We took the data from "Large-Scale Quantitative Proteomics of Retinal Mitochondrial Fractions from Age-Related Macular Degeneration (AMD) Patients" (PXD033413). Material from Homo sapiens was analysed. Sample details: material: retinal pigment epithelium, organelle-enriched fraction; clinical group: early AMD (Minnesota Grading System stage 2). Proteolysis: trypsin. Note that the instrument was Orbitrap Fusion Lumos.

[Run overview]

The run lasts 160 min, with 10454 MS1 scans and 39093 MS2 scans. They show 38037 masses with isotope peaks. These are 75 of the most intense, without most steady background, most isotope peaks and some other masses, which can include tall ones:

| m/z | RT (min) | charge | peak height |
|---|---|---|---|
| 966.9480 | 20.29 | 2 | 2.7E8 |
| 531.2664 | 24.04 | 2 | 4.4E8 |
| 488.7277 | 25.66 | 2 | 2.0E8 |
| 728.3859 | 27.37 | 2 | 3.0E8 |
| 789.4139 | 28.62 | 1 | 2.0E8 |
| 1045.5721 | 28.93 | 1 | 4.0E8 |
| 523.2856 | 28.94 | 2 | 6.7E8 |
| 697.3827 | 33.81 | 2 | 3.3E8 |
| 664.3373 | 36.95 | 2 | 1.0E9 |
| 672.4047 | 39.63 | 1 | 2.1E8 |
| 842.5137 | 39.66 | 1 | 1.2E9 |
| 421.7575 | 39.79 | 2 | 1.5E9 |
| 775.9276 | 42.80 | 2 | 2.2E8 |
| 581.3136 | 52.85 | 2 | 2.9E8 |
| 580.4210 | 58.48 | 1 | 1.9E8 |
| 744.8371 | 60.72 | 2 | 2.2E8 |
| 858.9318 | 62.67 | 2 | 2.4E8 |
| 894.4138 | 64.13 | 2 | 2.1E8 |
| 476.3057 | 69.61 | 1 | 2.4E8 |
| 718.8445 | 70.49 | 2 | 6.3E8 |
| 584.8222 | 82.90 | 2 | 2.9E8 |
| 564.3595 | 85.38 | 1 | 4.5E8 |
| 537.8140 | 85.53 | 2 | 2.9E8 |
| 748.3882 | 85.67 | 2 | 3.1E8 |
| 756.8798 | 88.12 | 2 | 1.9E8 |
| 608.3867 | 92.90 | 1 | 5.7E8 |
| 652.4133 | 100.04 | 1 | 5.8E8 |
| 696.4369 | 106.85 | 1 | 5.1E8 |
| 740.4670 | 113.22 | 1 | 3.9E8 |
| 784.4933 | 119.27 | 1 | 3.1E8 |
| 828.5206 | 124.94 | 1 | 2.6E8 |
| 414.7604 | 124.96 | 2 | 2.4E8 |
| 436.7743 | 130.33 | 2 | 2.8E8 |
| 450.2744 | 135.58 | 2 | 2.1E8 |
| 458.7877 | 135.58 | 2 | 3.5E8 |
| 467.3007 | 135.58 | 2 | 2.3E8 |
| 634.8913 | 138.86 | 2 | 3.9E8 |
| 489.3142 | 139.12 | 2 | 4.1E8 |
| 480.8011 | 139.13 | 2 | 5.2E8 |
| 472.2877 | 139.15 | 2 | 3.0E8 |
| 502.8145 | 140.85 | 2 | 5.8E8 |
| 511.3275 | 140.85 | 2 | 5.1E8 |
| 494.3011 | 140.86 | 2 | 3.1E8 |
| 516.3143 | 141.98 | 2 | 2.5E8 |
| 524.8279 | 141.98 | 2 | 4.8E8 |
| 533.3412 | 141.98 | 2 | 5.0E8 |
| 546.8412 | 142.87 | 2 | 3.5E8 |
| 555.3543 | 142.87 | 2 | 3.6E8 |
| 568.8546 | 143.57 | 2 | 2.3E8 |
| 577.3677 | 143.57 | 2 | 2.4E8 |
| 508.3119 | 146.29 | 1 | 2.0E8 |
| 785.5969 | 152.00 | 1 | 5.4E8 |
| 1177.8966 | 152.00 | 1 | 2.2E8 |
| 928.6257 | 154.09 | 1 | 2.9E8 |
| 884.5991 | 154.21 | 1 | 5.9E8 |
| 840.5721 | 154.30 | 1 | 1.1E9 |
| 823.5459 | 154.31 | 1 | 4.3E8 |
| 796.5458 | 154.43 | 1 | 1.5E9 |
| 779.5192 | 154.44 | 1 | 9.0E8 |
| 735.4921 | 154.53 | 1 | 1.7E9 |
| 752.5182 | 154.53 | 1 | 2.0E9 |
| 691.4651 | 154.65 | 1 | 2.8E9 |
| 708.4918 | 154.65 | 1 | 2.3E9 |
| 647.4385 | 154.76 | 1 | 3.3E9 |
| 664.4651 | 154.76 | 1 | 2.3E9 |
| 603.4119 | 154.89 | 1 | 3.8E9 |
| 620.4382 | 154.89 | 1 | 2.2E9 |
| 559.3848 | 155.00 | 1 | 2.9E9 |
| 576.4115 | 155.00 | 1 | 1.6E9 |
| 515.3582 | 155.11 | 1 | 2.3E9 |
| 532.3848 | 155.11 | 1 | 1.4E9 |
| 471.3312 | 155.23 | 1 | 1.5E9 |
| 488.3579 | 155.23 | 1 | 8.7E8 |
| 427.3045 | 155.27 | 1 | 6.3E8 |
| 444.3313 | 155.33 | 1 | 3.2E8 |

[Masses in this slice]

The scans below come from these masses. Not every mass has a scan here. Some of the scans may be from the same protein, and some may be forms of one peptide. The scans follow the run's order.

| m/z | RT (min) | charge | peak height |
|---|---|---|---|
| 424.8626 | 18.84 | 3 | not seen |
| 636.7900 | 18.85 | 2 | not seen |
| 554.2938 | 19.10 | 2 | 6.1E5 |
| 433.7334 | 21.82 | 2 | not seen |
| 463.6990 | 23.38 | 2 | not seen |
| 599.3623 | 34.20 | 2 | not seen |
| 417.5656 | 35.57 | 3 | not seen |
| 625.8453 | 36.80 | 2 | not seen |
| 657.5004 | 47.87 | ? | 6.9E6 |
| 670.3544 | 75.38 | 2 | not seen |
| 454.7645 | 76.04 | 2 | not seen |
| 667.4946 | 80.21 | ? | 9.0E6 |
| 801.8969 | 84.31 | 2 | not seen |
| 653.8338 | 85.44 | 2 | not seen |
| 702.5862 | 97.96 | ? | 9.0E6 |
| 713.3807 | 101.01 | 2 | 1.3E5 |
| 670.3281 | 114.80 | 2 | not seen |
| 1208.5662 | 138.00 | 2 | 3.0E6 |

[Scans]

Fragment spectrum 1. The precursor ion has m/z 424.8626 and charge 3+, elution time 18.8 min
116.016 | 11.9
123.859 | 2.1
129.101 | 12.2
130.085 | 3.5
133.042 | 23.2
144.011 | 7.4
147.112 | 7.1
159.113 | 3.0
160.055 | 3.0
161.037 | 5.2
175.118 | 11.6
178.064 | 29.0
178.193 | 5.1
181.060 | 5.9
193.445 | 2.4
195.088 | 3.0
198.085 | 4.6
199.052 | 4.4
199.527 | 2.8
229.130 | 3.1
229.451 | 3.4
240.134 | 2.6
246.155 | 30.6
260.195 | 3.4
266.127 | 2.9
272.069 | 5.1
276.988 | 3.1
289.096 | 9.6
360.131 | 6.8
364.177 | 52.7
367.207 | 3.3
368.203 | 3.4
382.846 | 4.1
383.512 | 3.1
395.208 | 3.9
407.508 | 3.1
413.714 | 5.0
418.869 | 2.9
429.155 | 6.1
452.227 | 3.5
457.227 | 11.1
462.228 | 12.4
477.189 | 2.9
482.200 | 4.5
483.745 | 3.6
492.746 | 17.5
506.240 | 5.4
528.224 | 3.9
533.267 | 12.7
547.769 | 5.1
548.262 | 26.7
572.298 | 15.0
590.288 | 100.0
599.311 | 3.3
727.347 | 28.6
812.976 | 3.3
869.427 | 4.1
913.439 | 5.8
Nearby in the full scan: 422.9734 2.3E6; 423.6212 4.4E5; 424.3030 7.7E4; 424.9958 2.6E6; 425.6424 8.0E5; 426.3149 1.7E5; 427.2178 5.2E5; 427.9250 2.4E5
Identified fragments: 133.042 = a1 | 175.118 = y1 | 195.088 = HG internal | 229.130 = y2-NH3 | 246.155 = y2 | 266.127 = HGA internal | 272.069 = b2-NH3 | 289.096 = b2 | 360.131 = b3 | 364.177 = y7++ | 413.714 = y8++ | 429.155 = b4-H2O | 457.227 = y9++ | 462.228 = y4 | 483.745 = y10-H2O++ | 492.746 = y10++ | 528.224 = b5-H2O | 533.267 = y5 | 547.769 = y11-H2O++ | 548.262 = y11-NH3++ | 590.288 = y6 | 727.347 = y7 | 913.439 = y9
Interpretation: C[Carbamidomethyl]QASVHGASEAR
Reliability: 99%
Alternative assignments: none
From: Protein O-linked-mannose beta-1,4-N-acetylglucosaminyltransferase 2 (POMGNT2, Q8NAT1)

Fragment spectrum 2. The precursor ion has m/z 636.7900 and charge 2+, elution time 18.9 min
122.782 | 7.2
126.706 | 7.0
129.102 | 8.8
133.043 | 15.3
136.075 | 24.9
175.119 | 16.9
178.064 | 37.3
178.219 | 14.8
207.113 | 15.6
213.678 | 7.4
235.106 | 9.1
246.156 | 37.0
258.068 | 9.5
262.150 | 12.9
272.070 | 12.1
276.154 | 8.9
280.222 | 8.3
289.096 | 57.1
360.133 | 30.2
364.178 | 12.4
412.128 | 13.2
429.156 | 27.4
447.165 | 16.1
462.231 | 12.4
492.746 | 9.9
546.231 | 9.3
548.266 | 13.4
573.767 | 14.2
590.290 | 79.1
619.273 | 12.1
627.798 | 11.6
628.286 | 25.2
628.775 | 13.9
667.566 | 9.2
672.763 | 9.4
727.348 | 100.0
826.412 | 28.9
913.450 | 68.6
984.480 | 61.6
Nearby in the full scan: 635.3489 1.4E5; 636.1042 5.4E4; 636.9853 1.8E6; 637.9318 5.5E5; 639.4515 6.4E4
The same neutral mass as scan 1, in a different charge state and at about the same time. The peaks in common include scan 1's y1, y2, y4, y6, y7, y7++, y9 and y10++.
Identified fragments: 133.043 = a1 | 175.119 = y1 | 246.156 = y2 | 272.070 = b2-NH3 | 289.096 = b2 | 360.133 = b3 | 364.178 = y7++ | 429.156 = b4-H2O | 447.165 = b4 | 462.231 = y4 | 492.746 = y10++ | 546.231 = b5 | 548.266 = y11-NH3++ | 590.290 = y6 | 727.348 = y7 | 826.412 = y8 | 913.450 = y9 | 984.480 = y10
Interpretation: C[Carbamidomethyl]QASVHGASEAR
Reliability: 99%
Alternative assignments: none
From: Protein O-linked-mannose beta-1,4-N-acetylglucosaminyltransferase 2 (POMGNT2, Q8NAT1)

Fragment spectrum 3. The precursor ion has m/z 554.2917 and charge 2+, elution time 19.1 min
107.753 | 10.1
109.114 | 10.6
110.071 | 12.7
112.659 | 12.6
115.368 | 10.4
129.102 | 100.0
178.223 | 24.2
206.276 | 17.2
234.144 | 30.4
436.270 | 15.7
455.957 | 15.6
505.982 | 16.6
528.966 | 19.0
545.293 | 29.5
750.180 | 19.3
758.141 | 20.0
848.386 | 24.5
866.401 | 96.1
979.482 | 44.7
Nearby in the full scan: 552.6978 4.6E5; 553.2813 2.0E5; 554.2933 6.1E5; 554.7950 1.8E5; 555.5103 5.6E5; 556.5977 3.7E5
Identified fragments: 110.071 = Imm-H | 129.102 = y1-H2O | 234.144 = y2 | 545.293 = prec-H2O++ | 848.386 = y8-H2O | 866.401 = y8 | 979.482 = y9
Interpretation: KLGSSYHTSK
Reliability: 90%
Alternative assignments: none
From: Receptor for retinol uptake STRA6 (STRA6, Q9BX79)

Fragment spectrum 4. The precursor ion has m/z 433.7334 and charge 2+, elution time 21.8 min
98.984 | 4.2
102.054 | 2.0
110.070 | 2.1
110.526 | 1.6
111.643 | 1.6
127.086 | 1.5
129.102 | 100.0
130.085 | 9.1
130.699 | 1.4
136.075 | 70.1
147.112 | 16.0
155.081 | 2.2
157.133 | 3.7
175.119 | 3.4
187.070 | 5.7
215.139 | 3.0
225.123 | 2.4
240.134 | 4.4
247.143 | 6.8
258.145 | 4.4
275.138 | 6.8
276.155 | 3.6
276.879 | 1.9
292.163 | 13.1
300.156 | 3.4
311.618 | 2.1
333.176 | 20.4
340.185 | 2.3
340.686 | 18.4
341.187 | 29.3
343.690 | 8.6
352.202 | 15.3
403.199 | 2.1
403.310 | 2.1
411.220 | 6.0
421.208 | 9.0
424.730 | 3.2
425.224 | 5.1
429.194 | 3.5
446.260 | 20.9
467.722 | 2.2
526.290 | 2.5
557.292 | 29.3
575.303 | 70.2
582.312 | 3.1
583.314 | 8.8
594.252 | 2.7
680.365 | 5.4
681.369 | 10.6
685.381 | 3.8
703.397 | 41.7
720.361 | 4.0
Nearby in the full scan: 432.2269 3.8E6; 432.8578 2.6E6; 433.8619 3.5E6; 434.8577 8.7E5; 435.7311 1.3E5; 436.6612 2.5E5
Identified fragments: 102.054 = Imm-E | 129.102 = y1-H2O | 130.085 = y1-NH3 | 136.075 = Imm-Y | 147.112 = y1 | 187.070 = GE internal | 258.145 = y2-H2O | 275.138 = b2-NH3 | 276.155 = y2 | 292.163 = b2 | 300.156 = ELG internal | 333.176 = y3 | 343.690 = y6-NH3++ | 352.202 = y6++ | 403.199 = b3-H2O | 421.208 = b3 | 424.730 = prec-H2O++ | 425.224 = prec-NH3++ | 429.194 = ELGE internal | 446.260 = y4 | 557.292 = y5-H2O | 575.303 = y5 | 685.381 = y6-H2O | 703.397 = y6 | 720.361 = b6
Interpretation: YKELGEK
Reliability: 99%
Alternative assignments: none
From: Protein disulfide-isomerase A3 (PDIA3, P30101)

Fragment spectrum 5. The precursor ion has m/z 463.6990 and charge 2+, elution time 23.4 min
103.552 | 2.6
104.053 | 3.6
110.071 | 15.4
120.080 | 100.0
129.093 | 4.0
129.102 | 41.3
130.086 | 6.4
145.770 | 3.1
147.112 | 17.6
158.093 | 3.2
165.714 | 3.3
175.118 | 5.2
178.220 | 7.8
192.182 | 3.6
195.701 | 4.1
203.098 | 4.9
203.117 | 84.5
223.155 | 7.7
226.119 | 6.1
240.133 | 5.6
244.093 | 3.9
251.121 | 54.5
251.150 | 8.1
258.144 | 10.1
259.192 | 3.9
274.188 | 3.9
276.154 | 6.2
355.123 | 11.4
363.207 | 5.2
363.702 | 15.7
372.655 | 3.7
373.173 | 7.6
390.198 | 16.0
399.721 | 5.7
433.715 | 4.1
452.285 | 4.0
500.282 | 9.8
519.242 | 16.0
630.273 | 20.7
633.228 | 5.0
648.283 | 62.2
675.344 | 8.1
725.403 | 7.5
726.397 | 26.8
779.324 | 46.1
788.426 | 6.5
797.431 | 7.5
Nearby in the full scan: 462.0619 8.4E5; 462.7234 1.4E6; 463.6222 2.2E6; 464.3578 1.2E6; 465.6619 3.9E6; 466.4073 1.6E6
Identified fragments: 104.053 = Imm-M | 120.080 = Imm-F | 129.102 = y1-H2O | 130.086 = y1-NH3 | 147.112 = y1 | 244.093 = EN internal | 251.121 = a2 | 258.144 = y2-H2O | 276.154 = y2 | 373.173 = y3-NH3 | 390.198 = y3 | 519.242 = y4 | 630.273 = y5-H2O | 633.228 = b5-H2O | 648.283 = y5 | 779.324 = y6
Interpretation: FMEENEK
Reliability: 99%
Alternative assignments: none
From: B-cell receptor-associated protein 29 (BCAP29, Q9UHQ4)

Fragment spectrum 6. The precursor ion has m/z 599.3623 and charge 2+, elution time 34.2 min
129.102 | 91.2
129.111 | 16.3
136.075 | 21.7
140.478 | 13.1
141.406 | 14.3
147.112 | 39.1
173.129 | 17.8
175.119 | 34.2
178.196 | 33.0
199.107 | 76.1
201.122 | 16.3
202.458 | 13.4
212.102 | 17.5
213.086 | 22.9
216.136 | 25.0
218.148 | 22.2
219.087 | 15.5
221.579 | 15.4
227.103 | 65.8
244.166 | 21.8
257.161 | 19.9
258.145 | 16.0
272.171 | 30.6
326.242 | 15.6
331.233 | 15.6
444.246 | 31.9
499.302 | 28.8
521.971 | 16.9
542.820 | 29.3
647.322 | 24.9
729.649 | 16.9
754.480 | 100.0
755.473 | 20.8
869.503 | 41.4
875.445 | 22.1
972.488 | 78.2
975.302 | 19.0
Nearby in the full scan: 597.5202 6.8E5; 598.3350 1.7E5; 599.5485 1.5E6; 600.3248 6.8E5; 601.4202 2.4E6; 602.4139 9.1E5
Identified fragments: 129.102 = y1-H2O | 147.112 = y1 | 173.129 = a2 | 201.122 = b2 | 218.148 = y2 | 326.242 = IVI internal | 331.233 = y3 | 444.246 = b4 | 499.302 = y9++ | 542.820 = y10++ | 754.480 = y7 | 869.503 = y8
Interpretation: LSKDPNIVIAK
Reliability: 99%
Alternative assignments: none
From: Protein disulfide-isomerase A3 (PDIA3, P30101)

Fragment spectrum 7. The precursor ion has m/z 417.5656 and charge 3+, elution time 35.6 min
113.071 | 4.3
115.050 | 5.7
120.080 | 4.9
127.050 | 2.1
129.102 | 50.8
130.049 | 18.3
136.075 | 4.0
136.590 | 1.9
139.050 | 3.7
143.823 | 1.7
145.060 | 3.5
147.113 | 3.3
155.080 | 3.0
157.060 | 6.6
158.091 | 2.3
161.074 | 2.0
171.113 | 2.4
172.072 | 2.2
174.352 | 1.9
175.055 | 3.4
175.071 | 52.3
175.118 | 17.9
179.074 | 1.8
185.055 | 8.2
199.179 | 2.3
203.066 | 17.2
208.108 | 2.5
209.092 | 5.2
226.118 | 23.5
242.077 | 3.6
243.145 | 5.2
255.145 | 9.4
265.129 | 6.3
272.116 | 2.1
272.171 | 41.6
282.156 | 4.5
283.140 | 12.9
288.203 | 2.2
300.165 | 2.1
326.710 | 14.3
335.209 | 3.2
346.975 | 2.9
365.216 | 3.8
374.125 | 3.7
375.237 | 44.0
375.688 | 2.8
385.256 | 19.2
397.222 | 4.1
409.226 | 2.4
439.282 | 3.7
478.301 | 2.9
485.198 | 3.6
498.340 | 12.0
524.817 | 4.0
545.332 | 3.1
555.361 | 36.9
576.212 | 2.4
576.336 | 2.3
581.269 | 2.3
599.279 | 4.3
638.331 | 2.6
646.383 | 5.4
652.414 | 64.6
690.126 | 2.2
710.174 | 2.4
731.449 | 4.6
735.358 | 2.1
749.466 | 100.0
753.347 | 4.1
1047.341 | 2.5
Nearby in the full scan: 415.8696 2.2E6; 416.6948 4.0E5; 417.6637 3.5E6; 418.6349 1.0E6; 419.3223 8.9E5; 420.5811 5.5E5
Identified fragments: 127.050 = SG-H2O internal | 136.590 = y2++ | 145.060 = SG internal | 155.080 = PG internal | 158.091 = y1-NH3 | 171.113 = GL internal | 172.072 = GN internal | 175.071 = a2 | 175.118 = y1 | 185.055 = b2-H2O | 203.066 = b2 | 242.077 = b3-H2O | 243.145 = NK internal | 255.145 = y2-NH3 | 272.171 = y2 | 300.165 = GNK internal | 326.710 = y6++ | 365.216 = PPGL internal | 375.237 = y7++ | 385.256 = y3 | 439.282 = y8++ | 478.301 = PPGLL internal | 485.198 = b5-NH3 | 498.340 = y4 | 524.817 = y10++ | 555.361 = y5 | 581.269 = b6-H2O | 599.279 = b6 | 652.414 = y6 | 749.466 = y7 | 753.347 = b8
Interpretation: DSGNKPPGLLPR
Reliability: 99%
Alternative assignments: none
From: Glutathione S-transferase kappa 1 (GSTK1, Q9Y2Q3)

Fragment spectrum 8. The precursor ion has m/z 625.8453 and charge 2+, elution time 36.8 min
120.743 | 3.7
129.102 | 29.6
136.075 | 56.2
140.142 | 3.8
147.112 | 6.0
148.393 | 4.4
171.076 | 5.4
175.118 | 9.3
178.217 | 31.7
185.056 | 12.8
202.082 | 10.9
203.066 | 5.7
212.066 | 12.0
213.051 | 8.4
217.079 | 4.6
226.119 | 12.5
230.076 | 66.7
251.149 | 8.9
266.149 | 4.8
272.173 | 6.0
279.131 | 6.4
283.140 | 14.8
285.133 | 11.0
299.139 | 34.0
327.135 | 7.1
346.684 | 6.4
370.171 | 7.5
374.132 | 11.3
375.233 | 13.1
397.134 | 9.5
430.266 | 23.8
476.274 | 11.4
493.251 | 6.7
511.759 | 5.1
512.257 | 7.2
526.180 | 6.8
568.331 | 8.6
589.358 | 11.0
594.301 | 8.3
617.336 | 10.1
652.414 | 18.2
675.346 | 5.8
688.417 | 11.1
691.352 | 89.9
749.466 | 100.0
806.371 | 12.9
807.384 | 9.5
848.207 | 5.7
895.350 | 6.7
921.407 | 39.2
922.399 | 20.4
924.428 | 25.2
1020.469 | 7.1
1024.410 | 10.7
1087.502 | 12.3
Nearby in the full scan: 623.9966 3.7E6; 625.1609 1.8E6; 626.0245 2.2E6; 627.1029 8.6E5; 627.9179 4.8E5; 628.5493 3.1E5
The same neutral mass as scan 7, in a different charge state. Recurring here: that scan's b2, y1, y2, y6, y7 and y7++.
Identified fragments: 175.118 = y1 | 185.056 = b2-H2O | 203.066 = b2 | 272.173 = y2 | 374.132 = b4 | 375.233 = y7++ | 568.331 = y11++ | 617.336 = prec-NH3++ | 652.414 = y6 | 749.466 = y7
Interpretation: DSGNKPPGLLPR
Reliability: 99%
Alternative assignments: none
From: Glutathione S-transferase kappa 1 (GSTK1, Q9Y2Q3)
Likely co-fragmented peptide: DNVDDPTGNFR/2 at m/z 625.27, with 230.076 = b2 | 493.251 = y4 | 594.301 = y5 | 691.352 = y6 | 921.407 = y8 | 1020.469 = y9

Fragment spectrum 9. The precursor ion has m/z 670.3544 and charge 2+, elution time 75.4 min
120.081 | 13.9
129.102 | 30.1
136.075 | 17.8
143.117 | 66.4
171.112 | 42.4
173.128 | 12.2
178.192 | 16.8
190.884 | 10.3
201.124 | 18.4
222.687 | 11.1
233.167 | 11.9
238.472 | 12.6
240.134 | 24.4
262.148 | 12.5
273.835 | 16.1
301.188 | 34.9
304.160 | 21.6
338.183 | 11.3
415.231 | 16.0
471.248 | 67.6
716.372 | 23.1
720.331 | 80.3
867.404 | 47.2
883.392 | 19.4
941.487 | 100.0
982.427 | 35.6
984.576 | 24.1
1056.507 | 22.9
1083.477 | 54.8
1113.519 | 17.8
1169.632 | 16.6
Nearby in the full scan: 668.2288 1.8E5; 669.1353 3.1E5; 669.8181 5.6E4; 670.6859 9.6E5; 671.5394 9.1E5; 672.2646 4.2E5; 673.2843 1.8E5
Identified fragments: 129.102 = y1-H2O | 143.117 = a2 | 171.112 = b2 | 301.188 = y3 | 415.231 = y4 | 471.248 = y9++ | 716.372 = y7 | 941.487 = y9 | 1056.507 = y10
Interpretation: AVLDPQGLMNPGK
Reliability: 99%
Alternative assignments: none
From: Probable D-lactate dehydrogenase, mitochondrial (LDHD, Q86WU2)
Likely co-fragmented peptide: GTVTDFPGFDER/2 at m/z 670.81, with 304.160 = y2 | 720.331 = y6 | 867.404 = y7 | 982.427 = y8 | 1083.477 = y9

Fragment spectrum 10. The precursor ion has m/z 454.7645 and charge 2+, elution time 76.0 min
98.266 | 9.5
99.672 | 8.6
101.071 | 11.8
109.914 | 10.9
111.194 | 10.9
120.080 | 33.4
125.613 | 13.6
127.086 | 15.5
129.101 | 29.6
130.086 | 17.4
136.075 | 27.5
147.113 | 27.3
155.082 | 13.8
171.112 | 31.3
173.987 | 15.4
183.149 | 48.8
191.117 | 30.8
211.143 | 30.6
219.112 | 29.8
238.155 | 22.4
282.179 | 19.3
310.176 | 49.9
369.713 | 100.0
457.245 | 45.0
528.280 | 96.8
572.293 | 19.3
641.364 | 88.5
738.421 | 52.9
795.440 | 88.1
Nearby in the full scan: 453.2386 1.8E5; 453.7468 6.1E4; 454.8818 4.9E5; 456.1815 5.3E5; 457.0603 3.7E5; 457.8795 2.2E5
Identified fragments: 120.080 = Imm-F | 127.086 = GP-CO internal | 129.101 = y1-H2O | 130.086 = y1-NH3 | 136.075 = Imm-Y | 147.113 = y1 | 155.082 = GP internal | 171.112 = b2 | 183.149 = PL-CO internal | 191.117 = AF-CO internal | 211.143 = PL internal | 219.112 = AF internal | 282.179 = PLA internal | 310.176 = y2 | 369.713 = y6++ | 457.245 = y3 | 528.280 = y4 | 641.364 = y5 | 738.421 = y6 | 795.440 = y7
Interpretation: LGPLAFYK
Reliability: 99%
Alternative assignments: none
From: Mitochondrial dicarboxylate carrier (SLC25A10, Q9UBX3)

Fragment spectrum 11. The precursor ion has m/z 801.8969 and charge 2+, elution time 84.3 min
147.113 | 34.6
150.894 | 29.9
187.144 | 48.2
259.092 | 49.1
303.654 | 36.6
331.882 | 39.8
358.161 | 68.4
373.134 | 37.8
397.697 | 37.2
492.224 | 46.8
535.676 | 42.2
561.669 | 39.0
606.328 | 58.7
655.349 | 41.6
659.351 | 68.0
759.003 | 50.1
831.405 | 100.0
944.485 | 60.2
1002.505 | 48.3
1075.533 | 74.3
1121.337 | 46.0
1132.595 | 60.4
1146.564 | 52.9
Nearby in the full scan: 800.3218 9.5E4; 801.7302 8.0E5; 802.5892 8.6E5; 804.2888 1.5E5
Identified fragments: 147.113 = y1 | 259.092 = b2 | 358.161 = b3 | 659.351 = y6 | 831.405 = y8 | 944.485 = y9 | 1075.533 = y10 | 1146.564 = y11
Interpretation: EEVVAMIGDGPC[Carbamidomethyl]VVK
Reliability: 99%
Alternative assignments: none
From: Plexin-B1 (PLXNB1, O43157)

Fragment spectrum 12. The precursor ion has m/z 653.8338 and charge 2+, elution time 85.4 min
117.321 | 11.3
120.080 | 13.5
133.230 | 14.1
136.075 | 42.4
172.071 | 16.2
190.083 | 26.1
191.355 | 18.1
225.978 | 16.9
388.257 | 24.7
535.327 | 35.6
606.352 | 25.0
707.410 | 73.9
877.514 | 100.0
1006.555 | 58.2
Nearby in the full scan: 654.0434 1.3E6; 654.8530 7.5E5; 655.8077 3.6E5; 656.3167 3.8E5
Identified fragments: 120.080 = Imm-F | 388.257 = y3 | 535.327 = y4 | 606.352 = y5 | 707.410 = y6 | 877.514 = y8 | 1006.555 = y9
Interpretation: DGQEGITAFLQK
Reliability: 99%
Alternative assignments: none
From: Enoyl-CoA hydratase domain-containing protein 3, mitochondrial (ECHDC3, Q96DC8)

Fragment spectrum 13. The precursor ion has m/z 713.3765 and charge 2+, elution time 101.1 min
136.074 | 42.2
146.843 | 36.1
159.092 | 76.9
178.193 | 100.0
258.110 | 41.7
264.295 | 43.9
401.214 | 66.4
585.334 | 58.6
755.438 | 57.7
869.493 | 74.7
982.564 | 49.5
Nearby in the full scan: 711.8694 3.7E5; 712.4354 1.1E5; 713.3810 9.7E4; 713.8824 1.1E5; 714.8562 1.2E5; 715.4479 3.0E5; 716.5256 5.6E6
Identified fragments: 159.092 = Imm-W | 258.110 = b2 | 401.214 = y3 | 585.334 = y5 | 755.438 = y7 | 869.493 = y8 | 982.564 = y9
Interpretation: EQWLNGLALPER
Reliability: 99%
Alternative assignments: none
From: Spectrin beta chain, non-erythrocytic 2 (SPTBN2, O15020)

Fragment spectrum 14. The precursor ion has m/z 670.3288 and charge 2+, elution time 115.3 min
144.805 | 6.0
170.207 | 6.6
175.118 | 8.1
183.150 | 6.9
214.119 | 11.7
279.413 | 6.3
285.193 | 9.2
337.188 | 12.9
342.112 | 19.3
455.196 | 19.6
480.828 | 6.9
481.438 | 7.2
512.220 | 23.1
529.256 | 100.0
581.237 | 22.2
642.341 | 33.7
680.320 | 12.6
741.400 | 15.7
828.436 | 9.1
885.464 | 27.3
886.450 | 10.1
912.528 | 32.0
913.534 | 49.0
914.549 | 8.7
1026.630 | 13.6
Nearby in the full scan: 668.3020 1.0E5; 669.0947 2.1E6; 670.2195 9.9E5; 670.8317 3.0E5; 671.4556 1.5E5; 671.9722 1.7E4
Identified fragments: 175.118 = y1 | 342.112 = b3 | 455.196 = b4 | 512.220 = b5 | 529.256 = y4 | 581.237 = b6-H2O | 642.341 = y5 | 741.400 = y6 | 828.436 = y7 | 885.464 = y8
Interpretation: C[Pyro-carbamidomethyl]TPLGSVLPPC[Carbamidomethyl]R
Reliability: 70%
Alternative assignments: something else [30%]
From: Membrane frizzled-related protein (MFRP, Q9BY79), if the peptide is right

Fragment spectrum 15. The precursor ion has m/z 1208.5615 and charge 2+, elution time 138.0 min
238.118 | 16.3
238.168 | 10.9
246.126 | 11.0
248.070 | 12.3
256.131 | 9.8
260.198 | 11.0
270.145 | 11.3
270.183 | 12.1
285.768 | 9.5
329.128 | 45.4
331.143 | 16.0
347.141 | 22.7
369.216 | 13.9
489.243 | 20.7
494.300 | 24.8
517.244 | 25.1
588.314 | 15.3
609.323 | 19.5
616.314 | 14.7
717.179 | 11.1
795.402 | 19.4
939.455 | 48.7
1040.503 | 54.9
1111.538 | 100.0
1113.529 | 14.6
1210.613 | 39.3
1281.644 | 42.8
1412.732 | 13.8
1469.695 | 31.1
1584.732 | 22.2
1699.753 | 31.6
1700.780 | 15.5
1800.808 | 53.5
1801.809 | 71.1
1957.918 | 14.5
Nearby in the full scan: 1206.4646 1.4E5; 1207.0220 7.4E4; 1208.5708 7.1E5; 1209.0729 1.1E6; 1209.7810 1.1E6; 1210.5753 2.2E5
Identified fragments: 248.070 = SC[Carbamidomethyl] internal | 260.198 = y2 | 270.183 = LGV internal | 329.128 = b3-H2O | 331.143 = C[Carbamidomethyl]LG internal | 347.141 = b3 | 494.300 = y4 | 517.244 = b5 | 588.314 = a6 | 609.323 = y5 | 616.314 = b6 | 795.402 = y6 | 939.455 = y8 | 1040.503 = y9 | 1111.538 = y10 | 1210.613 = y11 | 1281.644 = y12 | 1469.695 = y14 | 1584.732 = y15 | 1699.753 = y16 | 1800.808 = y17 | 1801.809 = y17 M+1
Interpretation: VSC[Carbamidomethyl]LGVTDDGMAVATGSWDSFLK
Reliability: 99%
Alternative assignments: none
From: Guanine nucleotide-binding protein G(I)/G(S)/G(T) subunit beta-2 (GNB2, P62879) (or a close relative)

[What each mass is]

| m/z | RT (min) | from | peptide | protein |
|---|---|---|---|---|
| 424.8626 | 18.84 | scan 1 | C[Carbamidomethyl]QASVHGASEAR | POMGNT2 |
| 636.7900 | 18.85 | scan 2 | C[Carbamidomethyl]QASVHGASEAR | POMGNT2 |
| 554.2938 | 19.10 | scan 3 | KLGSSYHTSK | STRA6 |
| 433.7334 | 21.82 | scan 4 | YKELGEK | PDIA3 |
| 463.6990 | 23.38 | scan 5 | FMEENEK | BCAP29 |
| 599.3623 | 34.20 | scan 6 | LSKDPNIVIAK | PDIA3 |
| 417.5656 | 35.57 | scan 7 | DSGNKPPGLLPR | GSTK1 |
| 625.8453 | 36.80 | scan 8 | DSGNKPPGLLPR | GSTK1 |
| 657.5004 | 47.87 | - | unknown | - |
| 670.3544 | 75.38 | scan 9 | AVLDPQGLMNPGK | LDHD |
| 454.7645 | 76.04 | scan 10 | LGPLAFYK | SLC25A10 |
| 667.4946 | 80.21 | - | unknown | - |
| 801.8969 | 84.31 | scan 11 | EEVVAMIGDGPC[Carbamidomethyl]VVK | PLXNB1 |
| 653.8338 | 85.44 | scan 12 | DGQEGITAFLQK | ECHDC3 |
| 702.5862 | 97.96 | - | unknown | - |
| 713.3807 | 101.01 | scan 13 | EQWLNGLALPER | SPTBN2 |
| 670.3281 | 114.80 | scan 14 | C[Pyro-carbamidomethyl]TPLGSVLPPC[Carbamidomethyl]R (uncertain) | MFRP, if the peptide is right |
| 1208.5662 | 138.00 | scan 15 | VSC[Carbamidomethyl]LGVTDDGMAVATGSWDSFLK | GNB2 (or a close relative) |

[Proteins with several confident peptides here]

- Scans 4 and 6: 2 peptides of Protein disulfide-isomerase A3 (PDIA3, P30101). These scans cover residues 416-433 of its 505 residues.